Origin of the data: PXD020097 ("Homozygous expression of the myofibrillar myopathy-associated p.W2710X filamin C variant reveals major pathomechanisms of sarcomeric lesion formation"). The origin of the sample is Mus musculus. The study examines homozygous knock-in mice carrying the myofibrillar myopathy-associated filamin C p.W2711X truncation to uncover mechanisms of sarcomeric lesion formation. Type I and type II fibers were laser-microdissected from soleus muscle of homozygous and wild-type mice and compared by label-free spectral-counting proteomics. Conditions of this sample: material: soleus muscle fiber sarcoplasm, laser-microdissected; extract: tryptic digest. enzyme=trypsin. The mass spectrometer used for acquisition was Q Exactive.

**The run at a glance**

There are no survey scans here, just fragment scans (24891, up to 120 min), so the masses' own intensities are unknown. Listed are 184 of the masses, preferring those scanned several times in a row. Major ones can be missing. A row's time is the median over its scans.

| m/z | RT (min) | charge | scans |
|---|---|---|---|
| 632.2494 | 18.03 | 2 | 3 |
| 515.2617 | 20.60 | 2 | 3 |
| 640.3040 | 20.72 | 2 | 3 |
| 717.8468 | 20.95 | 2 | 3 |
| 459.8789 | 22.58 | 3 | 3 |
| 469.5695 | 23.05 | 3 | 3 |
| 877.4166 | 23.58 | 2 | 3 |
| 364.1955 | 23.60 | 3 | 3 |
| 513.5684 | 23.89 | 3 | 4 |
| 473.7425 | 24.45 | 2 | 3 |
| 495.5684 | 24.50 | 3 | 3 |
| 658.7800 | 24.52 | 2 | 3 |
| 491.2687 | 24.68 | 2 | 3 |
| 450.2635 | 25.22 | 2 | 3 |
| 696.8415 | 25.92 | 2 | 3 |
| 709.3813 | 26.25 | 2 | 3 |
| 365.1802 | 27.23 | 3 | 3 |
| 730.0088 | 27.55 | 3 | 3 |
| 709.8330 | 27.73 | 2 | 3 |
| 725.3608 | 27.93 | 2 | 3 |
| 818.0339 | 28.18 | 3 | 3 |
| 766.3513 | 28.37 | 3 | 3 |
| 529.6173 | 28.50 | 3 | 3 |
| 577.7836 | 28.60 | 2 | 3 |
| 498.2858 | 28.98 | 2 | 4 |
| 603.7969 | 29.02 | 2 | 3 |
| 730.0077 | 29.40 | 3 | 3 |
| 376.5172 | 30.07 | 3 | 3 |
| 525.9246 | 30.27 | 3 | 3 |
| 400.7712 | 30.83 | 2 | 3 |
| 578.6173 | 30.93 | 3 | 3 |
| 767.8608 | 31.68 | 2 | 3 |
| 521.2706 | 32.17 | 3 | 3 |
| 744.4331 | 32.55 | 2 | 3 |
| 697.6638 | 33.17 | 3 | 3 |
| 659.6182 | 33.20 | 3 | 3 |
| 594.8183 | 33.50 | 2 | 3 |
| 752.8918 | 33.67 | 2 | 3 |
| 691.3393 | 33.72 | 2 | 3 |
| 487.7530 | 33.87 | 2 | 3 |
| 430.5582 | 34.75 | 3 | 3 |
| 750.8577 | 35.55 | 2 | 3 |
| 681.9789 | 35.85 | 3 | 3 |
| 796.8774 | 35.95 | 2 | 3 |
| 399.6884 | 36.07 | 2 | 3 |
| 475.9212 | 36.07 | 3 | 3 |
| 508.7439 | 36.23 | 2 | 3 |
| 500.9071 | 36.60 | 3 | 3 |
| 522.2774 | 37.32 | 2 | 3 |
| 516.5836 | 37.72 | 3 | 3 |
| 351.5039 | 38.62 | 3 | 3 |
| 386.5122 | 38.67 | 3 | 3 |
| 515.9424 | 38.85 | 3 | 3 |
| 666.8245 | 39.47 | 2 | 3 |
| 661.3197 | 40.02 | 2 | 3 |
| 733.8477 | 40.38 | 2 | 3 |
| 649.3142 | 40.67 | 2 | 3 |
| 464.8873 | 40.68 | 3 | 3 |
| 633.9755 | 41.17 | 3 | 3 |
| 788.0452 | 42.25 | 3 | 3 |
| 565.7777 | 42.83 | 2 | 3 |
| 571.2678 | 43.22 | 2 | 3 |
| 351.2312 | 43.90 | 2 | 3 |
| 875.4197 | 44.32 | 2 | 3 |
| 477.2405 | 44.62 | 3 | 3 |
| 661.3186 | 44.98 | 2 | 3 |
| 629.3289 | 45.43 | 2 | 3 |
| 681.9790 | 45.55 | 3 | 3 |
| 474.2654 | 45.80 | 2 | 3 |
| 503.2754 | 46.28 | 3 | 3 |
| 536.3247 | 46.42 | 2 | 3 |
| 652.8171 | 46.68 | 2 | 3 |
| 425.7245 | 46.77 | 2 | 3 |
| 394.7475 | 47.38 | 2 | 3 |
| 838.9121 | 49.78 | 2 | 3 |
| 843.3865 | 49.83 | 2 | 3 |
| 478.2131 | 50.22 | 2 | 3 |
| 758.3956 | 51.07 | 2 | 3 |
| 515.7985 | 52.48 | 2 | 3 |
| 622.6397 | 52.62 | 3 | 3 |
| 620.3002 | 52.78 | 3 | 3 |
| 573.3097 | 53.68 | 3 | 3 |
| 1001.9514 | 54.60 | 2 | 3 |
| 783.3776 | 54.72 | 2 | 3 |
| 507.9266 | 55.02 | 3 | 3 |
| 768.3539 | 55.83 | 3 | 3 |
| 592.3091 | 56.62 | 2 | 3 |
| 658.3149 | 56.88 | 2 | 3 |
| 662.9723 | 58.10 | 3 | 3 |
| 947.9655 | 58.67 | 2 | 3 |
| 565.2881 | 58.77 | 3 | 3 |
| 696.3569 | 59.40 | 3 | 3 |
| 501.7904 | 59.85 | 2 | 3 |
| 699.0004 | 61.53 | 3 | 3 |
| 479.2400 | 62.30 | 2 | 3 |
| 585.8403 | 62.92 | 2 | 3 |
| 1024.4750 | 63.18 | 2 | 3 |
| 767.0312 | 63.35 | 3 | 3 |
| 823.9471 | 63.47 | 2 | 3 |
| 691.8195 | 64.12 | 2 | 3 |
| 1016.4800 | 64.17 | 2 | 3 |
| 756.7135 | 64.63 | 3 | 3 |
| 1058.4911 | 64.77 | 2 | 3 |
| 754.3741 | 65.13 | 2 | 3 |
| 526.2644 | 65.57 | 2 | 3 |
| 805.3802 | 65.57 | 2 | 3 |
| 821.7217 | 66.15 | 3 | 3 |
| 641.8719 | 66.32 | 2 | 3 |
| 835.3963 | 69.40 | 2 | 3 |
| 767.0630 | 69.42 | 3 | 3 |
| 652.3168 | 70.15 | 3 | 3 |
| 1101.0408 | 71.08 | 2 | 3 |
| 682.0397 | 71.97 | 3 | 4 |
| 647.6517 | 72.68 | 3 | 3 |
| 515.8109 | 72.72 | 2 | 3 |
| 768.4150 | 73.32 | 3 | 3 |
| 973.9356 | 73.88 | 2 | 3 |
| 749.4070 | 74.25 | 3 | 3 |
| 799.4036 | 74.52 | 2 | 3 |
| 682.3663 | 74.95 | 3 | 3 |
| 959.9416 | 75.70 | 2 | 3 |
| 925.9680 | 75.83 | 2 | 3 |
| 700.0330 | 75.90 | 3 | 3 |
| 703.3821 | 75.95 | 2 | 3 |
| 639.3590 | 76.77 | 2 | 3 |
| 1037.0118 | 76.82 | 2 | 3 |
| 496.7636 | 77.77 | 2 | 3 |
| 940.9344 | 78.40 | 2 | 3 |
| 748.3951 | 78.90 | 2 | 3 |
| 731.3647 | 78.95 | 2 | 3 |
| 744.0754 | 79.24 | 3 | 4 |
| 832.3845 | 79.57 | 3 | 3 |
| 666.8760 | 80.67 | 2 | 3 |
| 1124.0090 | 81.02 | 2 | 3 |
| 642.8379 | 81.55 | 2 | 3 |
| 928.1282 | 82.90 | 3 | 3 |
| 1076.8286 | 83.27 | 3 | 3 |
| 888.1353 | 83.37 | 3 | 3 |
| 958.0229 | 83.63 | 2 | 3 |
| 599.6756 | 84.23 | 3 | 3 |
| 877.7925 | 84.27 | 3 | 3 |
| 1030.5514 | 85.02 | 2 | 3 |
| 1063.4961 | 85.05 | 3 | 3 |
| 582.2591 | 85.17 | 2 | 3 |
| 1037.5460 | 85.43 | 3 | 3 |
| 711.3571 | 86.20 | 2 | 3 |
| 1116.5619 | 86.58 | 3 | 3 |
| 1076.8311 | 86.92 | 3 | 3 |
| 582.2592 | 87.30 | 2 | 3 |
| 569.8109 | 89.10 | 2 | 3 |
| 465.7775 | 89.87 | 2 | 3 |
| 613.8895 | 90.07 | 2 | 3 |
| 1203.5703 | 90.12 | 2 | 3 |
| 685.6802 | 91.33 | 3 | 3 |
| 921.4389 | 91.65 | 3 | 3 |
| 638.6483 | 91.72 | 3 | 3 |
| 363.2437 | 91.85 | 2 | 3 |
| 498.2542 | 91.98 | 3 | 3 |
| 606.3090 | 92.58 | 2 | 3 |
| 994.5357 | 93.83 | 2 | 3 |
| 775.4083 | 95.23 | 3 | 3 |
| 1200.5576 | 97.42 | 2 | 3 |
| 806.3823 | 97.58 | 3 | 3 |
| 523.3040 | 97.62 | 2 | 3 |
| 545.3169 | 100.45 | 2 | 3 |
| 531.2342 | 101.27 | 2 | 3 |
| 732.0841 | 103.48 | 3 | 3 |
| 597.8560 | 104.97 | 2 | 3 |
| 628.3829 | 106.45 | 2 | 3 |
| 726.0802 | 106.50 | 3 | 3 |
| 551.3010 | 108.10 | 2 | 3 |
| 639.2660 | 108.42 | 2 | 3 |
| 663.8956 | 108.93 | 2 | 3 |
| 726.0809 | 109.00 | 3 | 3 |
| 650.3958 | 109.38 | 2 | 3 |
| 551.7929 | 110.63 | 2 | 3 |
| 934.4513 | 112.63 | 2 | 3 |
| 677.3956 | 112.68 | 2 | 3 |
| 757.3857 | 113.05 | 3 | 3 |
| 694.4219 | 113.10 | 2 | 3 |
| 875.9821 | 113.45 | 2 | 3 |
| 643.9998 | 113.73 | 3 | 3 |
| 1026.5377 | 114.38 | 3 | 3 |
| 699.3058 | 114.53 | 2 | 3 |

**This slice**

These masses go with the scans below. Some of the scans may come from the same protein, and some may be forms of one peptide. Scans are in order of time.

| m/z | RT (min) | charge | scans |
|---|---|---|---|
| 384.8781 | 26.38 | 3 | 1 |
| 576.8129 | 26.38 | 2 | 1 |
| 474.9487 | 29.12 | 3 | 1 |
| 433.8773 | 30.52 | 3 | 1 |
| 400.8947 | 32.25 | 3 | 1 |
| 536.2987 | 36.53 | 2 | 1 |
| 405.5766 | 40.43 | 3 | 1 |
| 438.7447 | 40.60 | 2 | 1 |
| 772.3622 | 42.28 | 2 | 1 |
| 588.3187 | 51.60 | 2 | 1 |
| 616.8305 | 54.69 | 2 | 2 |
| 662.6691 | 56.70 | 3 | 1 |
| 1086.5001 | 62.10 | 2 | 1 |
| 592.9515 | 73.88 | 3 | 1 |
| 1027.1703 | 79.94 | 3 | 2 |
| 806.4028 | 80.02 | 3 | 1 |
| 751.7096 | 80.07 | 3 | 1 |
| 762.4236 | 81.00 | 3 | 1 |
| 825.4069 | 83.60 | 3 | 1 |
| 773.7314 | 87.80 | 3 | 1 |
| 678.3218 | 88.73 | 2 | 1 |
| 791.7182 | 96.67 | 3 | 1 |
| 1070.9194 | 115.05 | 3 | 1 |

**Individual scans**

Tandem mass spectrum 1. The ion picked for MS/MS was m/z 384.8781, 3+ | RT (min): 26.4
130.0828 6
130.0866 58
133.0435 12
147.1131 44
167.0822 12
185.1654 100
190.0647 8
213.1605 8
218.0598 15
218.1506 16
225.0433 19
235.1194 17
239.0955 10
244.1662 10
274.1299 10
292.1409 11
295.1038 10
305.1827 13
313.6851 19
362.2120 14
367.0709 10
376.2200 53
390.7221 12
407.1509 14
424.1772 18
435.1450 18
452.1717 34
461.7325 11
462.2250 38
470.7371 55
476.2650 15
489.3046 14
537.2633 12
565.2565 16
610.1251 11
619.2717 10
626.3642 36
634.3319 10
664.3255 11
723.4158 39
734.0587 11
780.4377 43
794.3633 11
Best candidate: LVC(+57.02)GPHIASAK - very strong
Interpreted peaks:
* 147.1131 = y1+ +K
* 218.1506 = y2+ +A
* 305.1827 = y3+ +S
* 376.2200 = y4+ +A
* 489.3046 = y5+ +I
* 626.3642 = y6+ +H
* 313.6851 = y6++
* 723.4158 = y7+ +P
* 362.2120 = y7++
* 780.4377 = y8+ +G
* 390.7221 = y8++
* 470.7371 = y9++ +C(+57.02)
* 213.1605 = b2+ +LV
* 664.3255 = b6+
* 130.0866 = y1-NH3+
* 461.7325 = y9-H2O++
* 462.2250 = y9-NH3++
* 185.1654 = a2+
* 190.0647 = int. C(+57.02)G-CO
* 218.0598 = int. C(+57.02)G
* 235.1194 = int. PH
* 292.1409 = int. GPH
* 452.1717 = int. C(+57.02)GPH
* 133.0435 = C(cam) immonium

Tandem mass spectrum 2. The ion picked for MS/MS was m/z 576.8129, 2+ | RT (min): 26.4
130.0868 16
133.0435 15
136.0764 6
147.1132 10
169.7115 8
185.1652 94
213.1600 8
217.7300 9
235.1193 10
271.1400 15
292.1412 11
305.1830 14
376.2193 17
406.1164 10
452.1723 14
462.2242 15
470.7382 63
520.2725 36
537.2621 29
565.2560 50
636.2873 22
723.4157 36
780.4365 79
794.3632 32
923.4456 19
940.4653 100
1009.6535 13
The same neutral mass as scan 1, in a different charge state and at about the same time. Recurring here: that scan's b2+, y1+, y3+, y4+, y7+, y8+ and y9++.
Best candidate: LVC(+57.02)GPHIASAK - very strong
Interpreted peaks:
* 147.1132 = y1+ +K
* 305.1830 = y3+ +SA
* 376.2193 = y4+ +A
* 723.4157 = y7+ +PHI
* 780.4365 = y8+ +G
* 940.4653 = y9+ +C(+57.02)
* 470.7382 = y9++
* 520.2725 = y10++ +V
* 213.1600 = b2+ +LV
* 130.0868 = y1-NH3+
* 923.4456 = y9-NH3+
* 462.2242 = y9-NH3++
* 185.1652 = a2+
* 235.1193 = int. PH
* 292.1412 = int. GPH
* 452.1723 = int. C(+57.02)GPH
* 133.0435 = C(cam) immonium

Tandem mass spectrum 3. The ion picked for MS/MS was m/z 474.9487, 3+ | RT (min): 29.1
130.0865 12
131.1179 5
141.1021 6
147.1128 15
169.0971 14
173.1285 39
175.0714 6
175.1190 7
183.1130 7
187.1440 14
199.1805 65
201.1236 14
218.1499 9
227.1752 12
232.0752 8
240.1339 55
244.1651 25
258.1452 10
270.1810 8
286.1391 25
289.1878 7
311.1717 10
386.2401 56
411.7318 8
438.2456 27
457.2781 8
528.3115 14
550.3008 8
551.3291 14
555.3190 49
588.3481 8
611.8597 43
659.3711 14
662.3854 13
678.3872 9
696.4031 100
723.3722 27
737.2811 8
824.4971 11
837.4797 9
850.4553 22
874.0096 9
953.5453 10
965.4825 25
Best candidate: VTIK(+27.99)EKPAAAPAAK - strong
Interpreted peaks:
* 147.1128 = y1+ +K
* 218.1499 = y2+ +A
* 289.1878 = y3+ +A
* 386.2401 = y4+ +P
* 457.2781 = y5+ +A
* 528.3115 = y6+ +A
* 696.4031 = y8+ +PA
* 953.5453 = y10+ +EK
* 555.3190 = y11++ +K(+27.99)
* 611.8597 = y12++ +I
* 662.3854 = y13++ +T
* 201.1236 = b2+ +VT
* 130.0865 = y1-NH3+
* 183.1130 = b2-H2O+
* 173.1285 = a2+
* 141.1021 = int. PA-CO
* 169.0971 = int. PA
* 240.1339 = int. PAA
* 258.1452 = int. EK
* 270.1810 = int. IK(+27.99)
* 286.1391 = int. K(+27.99)E
* 311.1717 = int. PAAA

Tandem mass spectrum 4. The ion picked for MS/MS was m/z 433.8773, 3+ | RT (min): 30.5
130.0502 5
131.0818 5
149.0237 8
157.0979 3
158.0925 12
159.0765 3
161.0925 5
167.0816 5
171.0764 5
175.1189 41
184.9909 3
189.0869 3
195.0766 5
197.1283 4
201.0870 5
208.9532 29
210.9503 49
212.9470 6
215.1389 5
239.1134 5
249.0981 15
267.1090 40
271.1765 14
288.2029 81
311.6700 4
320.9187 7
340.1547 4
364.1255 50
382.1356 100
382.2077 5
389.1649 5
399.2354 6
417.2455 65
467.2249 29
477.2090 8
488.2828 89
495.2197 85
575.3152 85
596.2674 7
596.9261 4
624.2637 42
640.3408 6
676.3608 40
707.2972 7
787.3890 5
Best candidate: HEDLETSAELR - very strong
Interpreted peaks:
* 175.1189 = y1+ +R
* 288.2029 = y2+ +L
* 417.2455 = y3+ +E
* 488.2828 = y4+ +A
* 575.3152 = y5+ +S
* 676.3608 = y6+ +T
* 267.1090 = b2+ +HE
* 382.1356 = b3+ +D
* 495.2197 = b4+ +L
* 624.2637 = b5+ +E
* 158.0925 = y1-NH3+
* 271.1765 = y2-NH3+
* 399.2354 = y3-H2O+
* 787.3890 = y7-H2O+
* 249.0981 = b2-H2O+
* 364.1255 = b3-H2O+
* 477.2090 = b4-H2O+
* 707.2972 = b6-H2O+
* 239.1134 = a2+
* 467.2249 = a4+
* 596.2674 = a5+
* 131.0818 = int. SA-CO
* 159.0765 = int. SA
* 161.0925 = int. TS-CO
* 171.0764 = int. TS-H2O
* 189.0869 = int. TS
* 201.0870 = int. AE
* 389.1649 = int. ETSA

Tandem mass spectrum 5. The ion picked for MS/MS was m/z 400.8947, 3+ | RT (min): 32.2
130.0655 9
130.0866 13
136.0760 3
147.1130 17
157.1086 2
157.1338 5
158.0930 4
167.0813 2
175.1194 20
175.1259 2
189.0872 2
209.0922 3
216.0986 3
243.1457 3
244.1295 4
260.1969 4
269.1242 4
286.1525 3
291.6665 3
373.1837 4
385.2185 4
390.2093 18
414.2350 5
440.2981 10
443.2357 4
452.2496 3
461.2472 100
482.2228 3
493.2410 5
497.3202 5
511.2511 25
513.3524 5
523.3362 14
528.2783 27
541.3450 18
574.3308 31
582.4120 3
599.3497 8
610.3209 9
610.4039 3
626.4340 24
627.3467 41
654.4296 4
Best candidate: KN(+0.98)GINVIASQR - very strong
Interpreted peaks:
* 175.1194 = y1+ +R
* 390.2093 = y3+ +SQ
* 461.2472 = y4+ +A
* 574.3308 = y5+ +I
* 244.1295 = b2+ +KN(+0.98)
* 414.2350 = b4+ +GI
* 528.2783 = b5+ +N
* 627.3467 = b6+ +V
* 157.1086 = y1-H2O+
* 158.0930 = y1-NH3+
* 286.1525 = y2-NH3+
* 373.1837 = y3-NH3+
* 443.2357 = y4-H2O+
* 385.2185 = y7-H2O++
* 511.2511 = b5-NH3+
* 610.3209 = b6-NH3+
* 599.3497 = a6+
* 216.0986 = int. SQ

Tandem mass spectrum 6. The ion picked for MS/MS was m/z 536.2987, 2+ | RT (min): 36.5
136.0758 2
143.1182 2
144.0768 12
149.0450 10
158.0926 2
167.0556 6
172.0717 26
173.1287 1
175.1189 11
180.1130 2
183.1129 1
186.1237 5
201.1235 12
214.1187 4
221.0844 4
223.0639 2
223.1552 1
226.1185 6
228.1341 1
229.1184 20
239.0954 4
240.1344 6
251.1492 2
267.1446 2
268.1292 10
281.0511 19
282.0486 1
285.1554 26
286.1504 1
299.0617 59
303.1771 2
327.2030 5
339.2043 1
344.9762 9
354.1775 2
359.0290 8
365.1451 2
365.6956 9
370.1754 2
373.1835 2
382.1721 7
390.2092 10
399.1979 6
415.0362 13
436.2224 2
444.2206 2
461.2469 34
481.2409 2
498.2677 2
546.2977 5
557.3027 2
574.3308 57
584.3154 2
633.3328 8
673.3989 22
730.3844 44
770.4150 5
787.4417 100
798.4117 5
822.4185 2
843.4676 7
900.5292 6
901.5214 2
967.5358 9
Relative to scan 5, this peptide measures about 129.08 Da lighter. The peaks in common include scan 5's y1+, y3+, y4+ and y5+. Shifted by that mass: that scan's b4+ to 285.1554 (b3+ here), b5+ to 399.1979 (b4+ here), b6+ to 498.2677 (b5+ here).
Best candidate: NGINVIASQR - very strong
Interpreted peaks:
* 175.1189 = y1+ +R
* 303.1771 = y2+ +Q
* 390.2092 = y3+ +S
* 461.2469 = y4+ +A
* 574.3308 = y5+ +I
* 673.3989 = y6+ +V
* 787.4417 = y7+ +N
* 900.5292 = y8+ +I
* 172.0717 = b2+ +NG
* 285.1554 = b3+ +I
* 399.1979 = b4+ +N
* 498.2677 = b5+ +V
* 158.0926 = y1-NH3+
* 286.1504 = y2-NH3+
* 373.1835 = y3-NH3+
* 444.2206 = y4-NH3+
* 557.3027 = y5-NH3+
* 770.4150 = y7-NH3+
* 267.1446 = b3-H2O+
* 268.1292 = b3-NH3+
* 382.1721 = b4-NH3+
* 481.2409 = b5-NH3+
* 144.0768 = a2+
* 186.1237 = int. NV-CO
* 214.1187 = int. NV
* 228.1341 = int. IN
* 327.2030 = int. INV

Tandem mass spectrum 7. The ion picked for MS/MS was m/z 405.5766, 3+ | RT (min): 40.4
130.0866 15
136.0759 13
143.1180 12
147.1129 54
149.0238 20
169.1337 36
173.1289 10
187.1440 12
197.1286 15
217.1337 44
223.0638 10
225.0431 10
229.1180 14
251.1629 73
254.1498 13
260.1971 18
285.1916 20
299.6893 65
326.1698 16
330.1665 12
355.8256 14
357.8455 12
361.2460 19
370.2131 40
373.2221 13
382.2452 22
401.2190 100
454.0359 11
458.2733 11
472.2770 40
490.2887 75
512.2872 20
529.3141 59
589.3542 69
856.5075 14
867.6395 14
Best candidate: KK(+27.99)PFPVETLK - weak or K(+27.99)KPFPVETLK - weak or (+27.99)-KKPFPVETLK - very weak
Interpreted peaks, assuming the first:
* 147.1129 = y1+ +K
* 260.1971 = y2+ +L
* 361.2460 = y3+ +T
* 490.2887 = y4+ +E
* 589.3542 = y5+ +V
* 285.1916 = b2+ +KK(+27.99)
* 382.2452 = b3+ +P
* 529.3141 = b4+ +F
* 130.0866 = y1-NH3+
* 472.2770 = y4-H2O+
* 512.2872 = b4-NH3+
* 169.1337 = int. PV-CO
* 197.1286 = int. PV
* 229.1180 = int. VE
* 254.1498 = int. K(+27.99)P
* 326.1698 = int. PVE
* 330.1665 = int. VET
* 401.2190 = int. K(+27.99)PF

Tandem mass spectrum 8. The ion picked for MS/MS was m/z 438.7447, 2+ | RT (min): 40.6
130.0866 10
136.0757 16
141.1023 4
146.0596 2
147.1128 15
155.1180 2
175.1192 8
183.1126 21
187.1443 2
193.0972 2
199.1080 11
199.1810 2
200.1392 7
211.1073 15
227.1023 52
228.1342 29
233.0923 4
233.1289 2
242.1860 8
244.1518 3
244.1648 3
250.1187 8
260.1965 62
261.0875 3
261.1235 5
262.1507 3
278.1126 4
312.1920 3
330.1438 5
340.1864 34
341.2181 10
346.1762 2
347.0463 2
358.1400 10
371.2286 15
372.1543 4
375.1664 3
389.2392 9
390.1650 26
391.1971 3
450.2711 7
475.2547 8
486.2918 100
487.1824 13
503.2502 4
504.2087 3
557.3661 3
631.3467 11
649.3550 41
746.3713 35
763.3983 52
Best candidate: INYPEIK - very strong
Interpreted peaks:
* 147.1128 = y1+ +K
* 260.1965 = y2+ +I
* 389.2392 = y3+ +E
* 486.2918 = y4+ +P
* 649.3550 = y5+ +Y
* 763.3983 = y6+ +N
* 228.1342 = b2+ +IN
* 391.1971 = b3+ +Y
* 130.0866 = y1-NH3+
* 242.1860 = y2-H2O+
* 371.2286 = y3-H2O+
* 631.3467 = y5-H2O+
* 746.3713 = y6-NH3+
* 211.1073 = b2-NH3+
* 200.1392 = a2+
* 199.1080 = int. PE-CO
* 227.1023 = int. PE
* 233.1289 = int. YP-CO
* 250.1187 = int. NY-CO
* 261.1235 = int. YP
* 278.1126 = int. NY
* 340.1864 = int. PEI
* 372.1543 = int. YPE-H2O
* 375.1664 = int. NYP
* 390.1650 = int. YPE
* 503.2502 = int. YPEI
* 504.2087 = int. NYPE
* 136.0757 = Y immonium

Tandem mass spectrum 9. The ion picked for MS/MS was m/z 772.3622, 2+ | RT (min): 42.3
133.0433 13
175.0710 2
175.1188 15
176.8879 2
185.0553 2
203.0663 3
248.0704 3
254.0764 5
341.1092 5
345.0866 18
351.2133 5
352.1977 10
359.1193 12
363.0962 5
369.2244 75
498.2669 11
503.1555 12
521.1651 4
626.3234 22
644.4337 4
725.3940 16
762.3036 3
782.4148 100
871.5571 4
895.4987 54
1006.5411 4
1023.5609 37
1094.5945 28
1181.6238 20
Best candidate: DSC(+57.02)SAQLGVQEPPR - very strong
Interpreted peaks:
* 175.1188 = y1+ +R
* 369.2244 = y3+ +PP
* 498.2669 = y4+ +E
* 626.3234 = y5+ +Q
* 725.3940 = y6+ +V
* 782.4148 = y7+ +G
* 895.4987 = y8+ +L
* 1023.5609 = y9+ +Q
* 1094.5945 = y10+ +A
* 1181.6238 = y11+ +S
* 203.0663 = b2+ +DS
* 363.0962 = b3+ +C(+57.02)
* 521.1651 = b5+ +SA
* 762.3036 = b7+ +QL
* 351.2133 = y3-H2O+
* 352.1977 = y3-NH3+
* 185.0553 = b2-H2O+
* 345.0866 = b3-H2O+
* 503.1555 = b5-H2O+
* 175.0710 = a2+
* 248.0704 = int. SC(+57.02)
* 133.0433 = C(cam) immonium

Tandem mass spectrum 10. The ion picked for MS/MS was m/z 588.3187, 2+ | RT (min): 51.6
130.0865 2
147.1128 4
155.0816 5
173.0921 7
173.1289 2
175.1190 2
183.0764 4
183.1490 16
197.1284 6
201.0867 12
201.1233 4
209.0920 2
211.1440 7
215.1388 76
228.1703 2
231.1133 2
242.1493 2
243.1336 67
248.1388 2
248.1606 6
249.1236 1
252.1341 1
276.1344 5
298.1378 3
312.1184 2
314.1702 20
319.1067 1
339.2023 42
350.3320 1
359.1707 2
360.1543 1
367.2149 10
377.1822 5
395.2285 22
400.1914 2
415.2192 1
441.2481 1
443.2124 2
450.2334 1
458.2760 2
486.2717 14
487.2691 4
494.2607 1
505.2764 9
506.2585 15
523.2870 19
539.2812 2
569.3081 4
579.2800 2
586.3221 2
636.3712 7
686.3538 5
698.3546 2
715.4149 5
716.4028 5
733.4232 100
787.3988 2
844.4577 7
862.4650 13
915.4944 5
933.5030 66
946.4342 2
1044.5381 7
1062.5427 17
Best candidate: IEAEPIQFTK - very strong
Interpreted peaks:
* 147.1128 = y1+ +K
* 248.1606 = y2+ +T
* 395.2285 = y3+ +F
* 523.2870 = y4+ +Q
* 636.3712 = y5+ +I
* 733.4232 = y6+ +P
* 367.2149 = y6++
* 862.4650 = y7+ +E
* 933.5030 = y8+ +A
* 1062.5427 = y9+ +E
* 243.1336 = b2+ +IE
* 314.1702 = b3+ +A
* 443.2124 = b4+ +E
* 130.0865 = y1-NH3+
* 505.2764 = y4-H2O+
* 506.2585 = y4-NH3+
* 715.4149 = y6-H2O+
* 716.4028 = y6-NH3+
* 844.4577 = y7-H2O+
* 915.4944 = y8-H2O+
* 1044.5381 = y9-H2O+
* 215.1388 = a2+
* 415.2192 = a4+
* 173.0921 = int. EA-CO
* 183.0764 = int. EA-H2O
* 183.1490 = int. PI-CO
* 201.0867 = int. EA
* 211.1440 = int. PI
* 231.1133 = int. FT-H2O
* 242.1493 = int. IQ
* 248.1388 = int. QF-CO
* 249.1236 = int. FT
* 276.1344 = int. QF
* 298.1378 = int. AEP
* 339.2023 = int. PIQ
* 359.1707 = int. QFT-H2O
* 377.1822 = int. QFT
* 486.2717 = int. PIQF

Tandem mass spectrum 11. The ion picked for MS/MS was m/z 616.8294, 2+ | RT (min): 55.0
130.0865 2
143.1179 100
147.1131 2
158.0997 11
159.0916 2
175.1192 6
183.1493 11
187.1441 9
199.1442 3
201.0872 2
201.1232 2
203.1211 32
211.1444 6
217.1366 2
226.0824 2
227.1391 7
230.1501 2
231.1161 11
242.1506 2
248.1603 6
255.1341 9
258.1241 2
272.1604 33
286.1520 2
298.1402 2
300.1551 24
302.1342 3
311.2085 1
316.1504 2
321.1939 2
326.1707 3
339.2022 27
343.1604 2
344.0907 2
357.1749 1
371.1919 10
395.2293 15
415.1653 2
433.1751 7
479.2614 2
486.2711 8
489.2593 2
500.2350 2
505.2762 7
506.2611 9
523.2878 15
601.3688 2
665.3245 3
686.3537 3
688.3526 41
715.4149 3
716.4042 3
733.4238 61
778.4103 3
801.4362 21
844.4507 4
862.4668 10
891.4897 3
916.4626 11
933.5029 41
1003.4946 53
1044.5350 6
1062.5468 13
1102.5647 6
Compared with scan 10, this peptide measures about 57.02 Da heavier. Recurring here: that scan's y1+, y2+, y3+, y4+, y6+, y7+, y8+ and y9+. Moved by the same mass: that scan's b2+ to 300.1551, b3+ to 371.1919, b4+ to 500.2350.
Best candidate: (+57.02)-IEAEPIQFTK - strong
Interpreted peaks:
* 147.1131 = y1+ +K
* 248.1603 = y2+ +T
* 395.2293 = y3+ +F
* 523.2878 = y4+ +Q
* 733.4238 = y6+ +PI
* 862.4668 = y7+ +E
* 933.5029 = y8+ +A
* 1062.5468 = y9+ +E
* 300.1551 = b2+ +(+57.02)-IE
* 371.1919 = b3+ +A
* 500.2350 = b4+ +E
* 130.0865 = y1-NH3+
* 230.1501 = y2-H2O+
* 505.2762 = y4-H2O+
* 506.2611 = y4-NH3+
* 715.4149 = y6-H2O+
* 716.4042 = y6-NH3+
* 844.4507 = y7-H2O+
* 1044.5350 = y9-H2O+
* 143.1179 = a1+
* 272.1604 = a2+
* 183.1493 = int. PI-CO
* 201.0872 = int. EA
* 211.1444 = int. PI
* 242.1506 = int. IQ
* 298.1402 = int. AEP
* 339.2022 = int. PIQ
* 486.2711 = int. PIQF

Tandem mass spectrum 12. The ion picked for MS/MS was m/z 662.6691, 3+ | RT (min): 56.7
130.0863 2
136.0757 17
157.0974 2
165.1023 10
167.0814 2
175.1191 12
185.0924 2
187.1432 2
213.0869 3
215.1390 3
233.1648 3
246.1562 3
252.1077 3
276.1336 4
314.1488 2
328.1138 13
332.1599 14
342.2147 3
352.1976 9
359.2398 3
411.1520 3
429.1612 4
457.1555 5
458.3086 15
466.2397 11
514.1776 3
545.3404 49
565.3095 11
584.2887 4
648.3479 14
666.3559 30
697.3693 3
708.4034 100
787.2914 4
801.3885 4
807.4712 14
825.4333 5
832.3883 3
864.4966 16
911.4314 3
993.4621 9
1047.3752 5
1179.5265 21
Best candidate: TIHNVTPDDEGVYSVIAR - very strong
Interpreted peaks:
* 175.1191 = y1+ +R
* 246.1562 = y2+ +A
* 359.2398 = y3+ +I
* 458.3086 = y4+ +V
* 545.3404 = y5+ +S
* 708.4034 = y6+ +Y
* 807.4712 = y7+ +V
* 864.4966 = y8+ +G
* 215.1390 = b2+ +TI
* 352.1976 = b3+ +H
* 466.2397 = b4+ +N
* 565.3095 = b5+ +V
* 666.3559 = b6+ +T
* 993.4621 = b9+ +PDD
* 1179.5265 = b11+ +EG
* 342.2147 = y3-NH3+
* 648.3479 = b6-H2O+
* 187.1432 = a2+
* 157.0974 = int. GV
* 185.0924 = int. PD-CO
* 213.0869 = int. PD
* 252.1077 = int. HN
* 328.1138 = int. PDD
* 429.1612 = int. TPDD
* 457.1555 = int. PDDE
* 514.1776 = int. PDDEG
* 136.0757 = Y immonium

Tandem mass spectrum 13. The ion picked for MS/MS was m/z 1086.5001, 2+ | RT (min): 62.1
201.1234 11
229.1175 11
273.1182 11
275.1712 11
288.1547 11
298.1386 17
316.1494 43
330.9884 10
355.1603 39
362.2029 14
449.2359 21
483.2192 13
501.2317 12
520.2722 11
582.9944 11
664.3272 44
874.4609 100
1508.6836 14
Best candidate: (+27.99)-SLSGQYSC(+57.02)TATNPIGSASSGAK - weak
Interpreted peaks:
* 275.1712 = y3+ +GAK
* 362.2029 = y4+ +S
* 449.2359 = y5+ +S
* 520.2722 = y6+ +A
* 664.3272 = y8+ +GS
* 874.4609 = y10+ +PI
* 229.1175 = b2+ +(+27.99)-SL
* 316.1494 = b3+ +S
* 501.2317 = b5+ +GQ
* 1508.6836 = b14+
* 298.1386 = b3-H2O+
* 355.1603 = b4-H2O+
* 483.2192 = b5-H2O+
* 201.1234 = a2+
* 288.1547 = a3+
* 273.1182 = int. SGQ

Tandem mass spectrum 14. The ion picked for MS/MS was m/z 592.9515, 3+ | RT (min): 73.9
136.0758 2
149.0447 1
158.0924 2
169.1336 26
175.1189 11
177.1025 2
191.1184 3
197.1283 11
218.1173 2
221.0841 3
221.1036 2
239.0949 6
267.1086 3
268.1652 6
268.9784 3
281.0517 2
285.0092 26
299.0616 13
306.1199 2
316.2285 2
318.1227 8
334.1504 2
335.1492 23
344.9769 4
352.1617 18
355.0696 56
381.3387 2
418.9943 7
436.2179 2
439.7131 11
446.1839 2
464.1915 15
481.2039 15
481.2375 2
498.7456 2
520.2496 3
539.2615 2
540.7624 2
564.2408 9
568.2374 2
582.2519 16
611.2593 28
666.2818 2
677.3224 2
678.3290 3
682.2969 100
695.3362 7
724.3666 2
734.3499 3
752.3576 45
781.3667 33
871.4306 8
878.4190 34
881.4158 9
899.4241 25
Best candidate: DVHETLGFPVAFEC(+57.02)R - very strong
Interpreted peaks:
* 175.1189 = y1+ +R
* 335.1492 = y2+ +C(+57.02)
* 464.1915 = y3+ +E
* 611.2593 = y4+ +F
* 682.2969 = y5+ +A
* 781.3667 = y6+ +V
* 878.4190 = y7+ +P
* 439.7131 = y7++
* 352.1617 = b3+ +DVH
* 481.2039 = b4+ +E
* 582.2519 = b5+ +T
* 695.3362 = b6+ +L
* 752.3576 = b7+ +G
* 899.4241 = b8+ +F
* 498.7456 = b9++ +P
* 158.0924 = y1-NH3+
* 318.1227 = y2-NH3+
* 446.1839 = y3-H2O+
* 334.1504 = b3-H2O+
* 564.2408 = b5-H2O+
* 677.3224 = b6-H2O+
* 734.3499 = b7-H2O+
* 881.4158 = b8-H2O+
* 724.3666 = a7+
* 871.4306 = a8+
* 169.1336 = int. PV-CO
* 197.1283 = int. PV
* 267.1086 = int. HE
* 268.1652 = int. PVA
* 481.2375 = int. HETL

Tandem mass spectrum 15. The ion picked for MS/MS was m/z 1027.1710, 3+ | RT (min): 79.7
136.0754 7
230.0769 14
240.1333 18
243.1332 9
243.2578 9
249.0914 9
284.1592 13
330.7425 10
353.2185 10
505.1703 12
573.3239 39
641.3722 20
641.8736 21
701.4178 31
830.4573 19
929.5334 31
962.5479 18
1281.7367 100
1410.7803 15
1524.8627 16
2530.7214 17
Best candidate: NDAGM(+15.99)QEC(+57.02)YATLSVLEPAAIVEKPESIK - strong
Interpreted peaks:
* 573.3239 = y5+
* 701.4178 = y6+ +K
* 830.4573 = y7+ +E
* 929.5334 = y8+ +V
* 1281.7367 = y12+
* 641.3722 = y12++
* 1410.7803 = y13+ +E
* 962.5479 = y18++
* 230.0769 = b2+ +ND
* 505.1703 = b5+ +AGM(+15.99)
* 240.1333 = int. PAA
* 243.1332 = int. LE
* 353.2185 = int. PAAI
* 136.0754 = Y immonium
* 641.8736 = y12++ isotope

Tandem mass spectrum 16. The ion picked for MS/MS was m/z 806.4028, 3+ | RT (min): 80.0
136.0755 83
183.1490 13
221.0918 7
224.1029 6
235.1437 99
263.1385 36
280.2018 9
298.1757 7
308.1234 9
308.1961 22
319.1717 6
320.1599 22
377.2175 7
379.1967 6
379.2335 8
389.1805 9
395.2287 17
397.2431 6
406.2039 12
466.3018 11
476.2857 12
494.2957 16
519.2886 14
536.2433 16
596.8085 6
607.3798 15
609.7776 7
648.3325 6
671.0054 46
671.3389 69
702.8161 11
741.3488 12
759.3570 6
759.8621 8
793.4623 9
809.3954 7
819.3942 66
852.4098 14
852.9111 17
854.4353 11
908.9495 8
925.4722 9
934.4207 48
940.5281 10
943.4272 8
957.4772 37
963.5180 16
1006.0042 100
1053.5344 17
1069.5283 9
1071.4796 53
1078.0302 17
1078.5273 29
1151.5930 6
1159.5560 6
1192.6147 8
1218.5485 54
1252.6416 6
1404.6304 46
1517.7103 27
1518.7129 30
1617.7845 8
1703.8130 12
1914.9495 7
Best candidate: VYGSPPISVLWFHDGNEISSGR - very strong
Interpreted peaks:
* 319.1717 = y3+ +SGR
* 406.2039 = y4+ +S
* 519.2886 = y5+ +I
* 648.3325 = y6+ +E
* 819.3942 = y8+ +GN
* 934.4207 = y9+ +D
* 1071.4796 = y10+ +H
* 536.2433 = y10++
* 1218.5485 = y11+ +F
* 609.7776 = y11++
* 1404.6304 = y12+ +W
* 702.8161 = y12++
* 1517.7103 = y13+ +L
* 759.3570 = y13++
* 1703.8130 = y15+ +SV
* 852.4098 = y15++
* 908.9495 = y16++ +I
* 957.4772 = y17++ +P
* 1006.0042 = y18++ +P
* 1078.0302 = y20++ +GS
* 1159.5560 = y21++ +Y
* 263.1385 = b2+ +VY
* 320.1599 = b3+ +G
* 389.1805 = b4-H2O+
* 235.1437 = a2+
* 221.0918 = int. YG
* 298.1757 = int. PIS
* 308.1234 = int. YGS
* 308.1961 = int. PPI
* 395.2287 = int. SPPI
* 397.2431 = int. PISV
* 494.2957 = int. PPISV
* 607.3798 = int. PPISVL
* 136.0755 = Y immonium
* 759.8621 = y13++ isotope
* 852.9111 = y15++ isotope
* 1078.5273 = y20++ isotope
* 1518.7129 = y13+ isotope

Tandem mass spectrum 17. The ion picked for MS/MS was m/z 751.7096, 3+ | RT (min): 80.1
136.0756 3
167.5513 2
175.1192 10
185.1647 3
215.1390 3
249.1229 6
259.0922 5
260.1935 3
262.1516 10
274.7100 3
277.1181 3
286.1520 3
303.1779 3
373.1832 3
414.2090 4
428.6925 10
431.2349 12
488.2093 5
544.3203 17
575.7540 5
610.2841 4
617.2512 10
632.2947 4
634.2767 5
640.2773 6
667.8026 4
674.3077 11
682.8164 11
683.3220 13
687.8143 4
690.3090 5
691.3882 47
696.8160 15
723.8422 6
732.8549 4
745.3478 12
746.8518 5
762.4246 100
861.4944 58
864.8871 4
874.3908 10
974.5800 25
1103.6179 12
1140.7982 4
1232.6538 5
Best candidate: SERDEKEFEELVAFIQQR - very strong
Interpreted peaks:
* 175.1192 = y1+ +R
* 303.1779 = y2+ +Q
* 431.2349 = y3+ +Q
* 544.3203 = y4+ +I
* 691.3882 = y5+ +F
* 762.4246 = y6+ +A
* 861.4944 = y7+ +V
* 974.5800 = y8+ +L
* 1103.6179 = y9+ +E
* 1232.6538 = y10+ +E
* 373.1832 = b3+ +SER
* 488.2093 = b4+ +D
* 617.2512 = b5+ +E
* 745.3478 = b6+ +K
* 874.3908 = b7+ +E
* 575.7540 = b9++ +FE
* 640.2773 = b10++ +E
* 696.8160 = b11++ +L
* 286.1520 = y2-NH3+
* 414.2090 = y3-NH3+
* 428.6925 = b7-H2O++
* 687.8143 = b11-H2O++
* 249.1229 = int. EF-CO
* 259.0922 = int. EE
* 277.1181 = int. EF

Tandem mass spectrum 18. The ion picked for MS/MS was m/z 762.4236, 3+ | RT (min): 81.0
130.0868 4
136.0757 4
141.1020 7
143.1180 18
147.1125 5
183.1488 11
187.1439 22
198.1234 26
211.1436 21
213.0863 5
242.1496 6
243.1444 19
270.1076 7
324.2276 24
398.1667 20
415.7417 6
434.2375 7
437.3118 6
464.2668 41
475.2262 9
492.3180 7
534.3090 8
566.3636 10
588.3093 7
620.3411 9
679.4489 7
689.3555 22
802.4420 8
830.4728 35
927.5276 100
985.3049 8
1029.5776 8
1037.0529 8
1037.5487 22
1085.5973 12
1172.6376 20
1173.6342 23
Best candidate: (+57.02)-GKPLILEGTFSGTPPISVTWK - moderate or GK(+57.02)PLILEGTFSGTPPISVTWK - very weak
Interpreted peaks, assuming the first:
* 147.1125 = y1+ +K
* 434.2375 = y3+ +TW
* 620.3411 = y5+ +SV
* 830.4728 = y7+ +PI
* 415.7417 = y7++
* 927.5276 = y8+ +P
* 464.2668 = y8++
* 1085.5973 = y10+ +GT
* 1172.6376 = y11+ +S
* 243.1444 = b2+ +(+57.02)-GK
* 566.3636 = b5+ +PLI
* 679.4489 = b6+ +L
* 130.0868 = y1-NH3+
* 183.1488 = int. PL-CO
* 211.1436 = int. PL
* 324.2276 = int. PLI
* 437.3118 = int. PLIL
* 1173.6342 = y11+ isotope

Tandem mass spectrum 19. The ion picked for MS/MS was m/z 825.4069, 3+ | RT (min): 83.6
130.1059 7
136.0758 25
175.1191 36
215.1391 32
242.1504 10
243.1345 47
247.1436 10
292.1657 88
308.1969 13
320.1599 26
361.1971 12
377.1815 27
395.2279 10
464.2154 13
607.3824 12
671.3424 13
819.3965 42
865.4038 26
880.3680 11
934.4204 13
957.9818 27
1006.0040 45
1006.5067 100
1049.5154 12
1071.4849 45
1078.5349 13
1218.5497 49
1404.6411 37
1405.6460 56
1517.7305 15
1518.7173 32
Compared with scan 16, the neutral mass is about 57.01 Da heavier. The peaks in common include that scan's y8+, y9+, y10+, y11+, y12+, y13+ and y18++. Shifted by that mass: scan 16's b2+ to 320.1599, b3+ to 377.1815.
Best candidate: (+57.02)-VYGSPPISVLWFHDGNEISSGR - moderate
Interpreted peaks:
* 175.1191 = y1+ +R
* 819.3965 = y8+
* 934.4204 = y9+ +D
* 1071.4849 = y10+ +H
* 1218.5497 = y11+ +F
* 1404.6411 = y12+ +W
* 1517.7305 = y13+ +L
* 1006.0040 = y18++
* 1049.5154 = y19++ +S
* 320.1599 = b2+ +(+57.02)-VY
* 377.1815 = b3+ +G
* 464.2154 = b4+ +S
* 1078.5349 = b19++
* 292.1657 = a2+
* 215.1391 = int. EI-CO
* 243.1345 = int. EI
* 308.1969 = int. PPI
* 395.2279 = int. SPPI
* 607.3824 = int. PPISVL
* 136.0758 = Y immonium
* 1006.5067 = y18++ isotope
* 1405.6460 = y12+ isotope

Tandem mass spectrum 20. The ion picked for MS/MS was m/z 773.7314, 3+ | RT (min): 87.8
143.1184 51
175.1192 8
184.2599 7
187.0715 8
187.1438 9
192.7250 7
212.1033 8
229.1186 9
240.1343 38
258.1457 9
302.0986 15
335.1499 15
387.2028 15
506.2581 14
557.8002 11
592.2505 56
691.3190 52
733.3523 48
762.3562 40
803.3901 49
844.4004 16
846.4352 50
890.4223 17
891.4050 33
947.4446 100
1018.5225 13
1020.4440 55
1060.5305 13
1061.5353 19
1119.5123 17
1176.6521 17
Best candidate: (+57.02)-ISFVDNIATLQLGSPEASQSGK - weak
Interpreted peaks:
* 506.2581 = y5+
* 803.3901 = y8+ +PEA
* 890.4223 = y9+ +S
* 947.4446 = y10+ +G
* 1060.5305 = y11+ +L
* 258.1457 = b2+ +(+57.02)-IS
* 733.3523 = b6+
* 846.4352 = b7+ +I
* 1018.5225 = b9+ +AT
* 240.1343 = b2-H2O+
* 387.2028 = b3-H2O+
* 143.1184 = a1+

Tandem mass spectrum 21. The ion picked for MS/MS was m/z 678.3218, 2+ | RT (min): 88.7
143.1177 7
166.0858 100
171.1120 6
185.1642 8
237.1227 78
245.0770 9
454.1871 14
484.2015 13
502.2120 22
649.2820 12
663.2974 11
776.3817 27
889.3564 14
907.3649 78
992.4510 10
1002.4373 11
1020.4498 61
Best candidate: DEKEFEELVAF - very strong
Interpreted peaks:
* 166.0858 = y1+ +F
* 237.1227 = y2+ +A
* 245.0770 = b2+ +DE
* 502.2120 = b4+ +KE
* 649.2820 = b5+ +F
* 907.3649 = b7+ +EE
* 454.1871 = b7++
* 1020.4498 = b8+ +L
* 484.2015 = b4-H2O+
* 889.3564 = b7-H2O+
* 1002.4373 = b8-H2O+
* 992.4510 = a8+
* 143.1177 = int. VA-CO
* 171.1120 = int. VA

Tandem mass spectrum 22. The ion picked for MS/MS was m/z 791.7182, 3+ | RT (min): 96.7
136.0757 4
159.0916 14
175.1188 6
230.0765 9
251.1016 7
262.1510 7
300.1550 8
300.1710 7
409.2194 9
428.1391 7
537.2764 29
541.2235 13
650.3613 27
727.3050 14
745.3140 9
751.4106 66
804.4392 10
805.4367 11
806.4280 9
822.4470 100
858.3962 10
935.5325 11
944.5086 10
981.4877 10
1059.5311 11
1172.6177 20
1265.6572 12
Best candidate: ESDNIWISYSENIATLQFSR - very strong
Interpreted peaks:
* 175.1188 = y1+ +R
* 262.1510 = y2+ +S
* 409.2194 = y3+ +F
* 537.2764 = y4+ +Q
* 650.3613 = y5+ +L
* 751.4106 = y6+ +T
* 822.4470 = y7+ +A
* 935.5325 = y8+ +I
* 1265.6572 = y11+ +SEN
* 745.3140 = b6+
* 858.3962 = b7+ +I
* 804.4392 = y7-H2O+
* 428.1391 = b4-H2O+
* 541.2235 = b5-H2O+
* 727.3050 = b6-H2O+
* 230.0765 = int. DN
* 251.1016 = int. SY
* 300.1710 = int. IW
* 136.0757 = Y immonium
* 159.0916 = W immonium

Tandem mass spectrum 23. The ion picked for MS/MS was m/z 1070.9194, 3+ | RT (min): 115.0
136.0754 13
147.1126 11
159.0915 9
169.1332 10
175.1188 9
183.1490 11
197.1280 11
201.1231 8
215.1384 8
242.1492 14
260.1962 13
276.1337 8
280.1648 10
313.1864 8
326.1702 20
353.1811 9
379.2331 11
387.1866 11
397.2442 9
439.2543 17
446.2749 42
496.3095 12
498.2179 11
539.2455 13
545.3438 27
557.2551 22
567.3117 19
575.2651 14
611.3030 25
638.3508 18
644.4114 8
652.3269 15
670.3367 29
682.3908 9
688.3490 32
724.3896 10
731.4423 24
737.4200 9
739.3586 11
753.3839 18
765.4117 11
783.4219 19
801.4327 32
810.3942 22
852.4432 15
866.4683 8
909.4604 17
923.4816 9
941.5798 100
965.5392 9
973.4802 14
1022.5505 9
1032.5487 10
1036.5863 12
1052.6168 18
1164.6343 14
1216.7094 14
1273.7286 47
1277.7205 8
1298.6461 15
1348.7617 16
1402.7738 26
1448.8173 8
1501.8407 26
Best candidate: LSDASTLIGDPVELQAVVEGFQPISVVWLK - very strong
Interpreted peaks:
* 147.1126 = y1+ +K
* 260.1962 = y2+ +L
* 446.2749 = y3+ +W
* 545.3438 = y4+ +V
* 644.4114 = y5+ +V
* 731.4423 = y6+ +S
* 941.5798 = y8+ +PI
* 1216.7094 = y10+ +FQ
* 1273.7286 = y11+ +G
* 1402.7738 = y12+ +E
* 1501.8407 = y13+ +V
* 201.1231 = b2+ +LS
* 387.1866 = b4+ +DA
* 575.2651 = b6+ +ST
* 688.3490 = b7+ +L
* 801.4327 = b8+ +I
* 973.4802 = b10+ +GD
* 1298.6461 = b13+ +PVE
* 1052.6168 = y9-NH3+
* 557.2551 = b6-H2O+
* 670.3367 = b7-H2O+
* 783.4219 = b8-H2O+
* 169.1332 = int. PV-CO
* 197.1280 = int. PV
* 215.1384 = int. TL
* 242.1492 = int. LQ
* 276.1337 = int. FQ
* 313.1864 = int. LQA
* 326.1702 = int. PVE
* 397.2442 = int. PISV
* 439.2543 = int. PVEL
* 496.3095 = int. PISVV
* 567.3117 = int. PVELQ
* 638.3508 = int. PVELQA
* 682.3908 = int. PISVVW
* 159.0915 = W immonium

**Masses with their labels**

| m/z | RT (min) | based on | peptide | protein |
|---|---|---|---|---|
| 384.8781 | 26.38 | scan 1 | LVC(+57.02)GPHIASAK | Ttn |
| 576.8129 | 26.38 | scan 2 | LVC(+57.02)GPHIASAK | Ttn |
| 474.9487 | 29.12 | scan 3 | VTIK(+27.99)EKPAAAPAAK | Ttn |
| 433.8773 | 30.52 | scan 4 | HEDLETSAELR | Ttn |
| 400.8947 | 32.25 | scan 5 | KN(+0.98)GINVIASQR | Ttn |
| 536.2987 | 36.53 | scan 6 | NGINVIASQR | Ttn |
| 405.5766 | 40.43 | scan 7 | KK(+27.99)PFPVETLK (site uncertain) | Ttn |
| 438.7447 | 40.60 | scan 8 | INYPEIK | Ttn |
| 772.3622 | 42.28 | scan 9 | DSC(+57.02)SAQLGVQEPPR | Ttn |
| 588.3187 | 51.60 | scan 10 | IEAEPIQFTK | Ttn |
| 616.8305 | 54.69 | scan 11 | (+57.02)-IEAEPIQFTK | Ttn |
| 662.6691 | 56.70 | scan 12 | TIHNVTPDDEGVYSVIAR | Ttn |
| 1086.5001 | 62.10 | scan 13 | (+27.99)-SLSGQYSC(+57.02)TATNPIGSASSGAK (only a guess) | Ttn, if the peptide is right |
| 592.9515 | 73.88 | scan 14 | DVHETLGFPVAFEC(+57.02)R | Ttn |
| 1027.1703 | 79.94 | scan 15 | NDAGM(+15.99)QEC(+57.02)YATLSVLEPAAIVEKPESIK | Ttn |
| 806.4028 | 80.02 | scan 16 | VYGSPPISVLWFHDGNEISSGR | Ttn |
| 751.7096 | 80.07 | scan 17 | SERDEKEFEELVAFIQQR | Ttn |
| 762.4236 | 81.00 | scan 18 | (+57.02)-GKPLILEGTFSGTPPISVTWK (uncertain) | Ttn, if the peptide is right |
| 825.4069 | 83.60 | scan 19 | (+57.02)-VYGSPPISVLWFHDGNEISSGR (uncertain) | Ttn, if the peptide is right |
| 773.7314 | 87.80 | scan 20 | (+57.02)-ISFVDNIATLQLGSPEASQSGK (only a guess) | Ttn, if the peptide is right |
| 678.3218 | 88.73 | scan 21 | DEKEFEELVAF | Ttn |
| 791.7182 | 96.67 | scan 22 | ESDNIWISYSENIATLQFSR | Ttn |
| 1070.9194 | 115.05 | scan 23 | LSDASTLIGDPVELQAVVEGFQPISVVWLK | Ttn |

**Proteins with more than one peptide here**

- Scans 1, 2, 3, 4, 5, 6, 7, 8, 9, 10, 11, 12, 14, 15, 16, 17, 21, 22 and 23: 17 peptides of Titin (Ttn, A2ASS6). These scans cover residues 7445-7474, 8012-8026, 8181-8194, 8291-8300, 8423-8442, 8457-8484, 8593-8614, 8791-8801, 9321-9334, 9520-9537, 9569-9575, 9617-9627, 9706-9726 and 9779-9796 of its 35213 residues. Scans 13, 18, 19 and 20 may belong here too.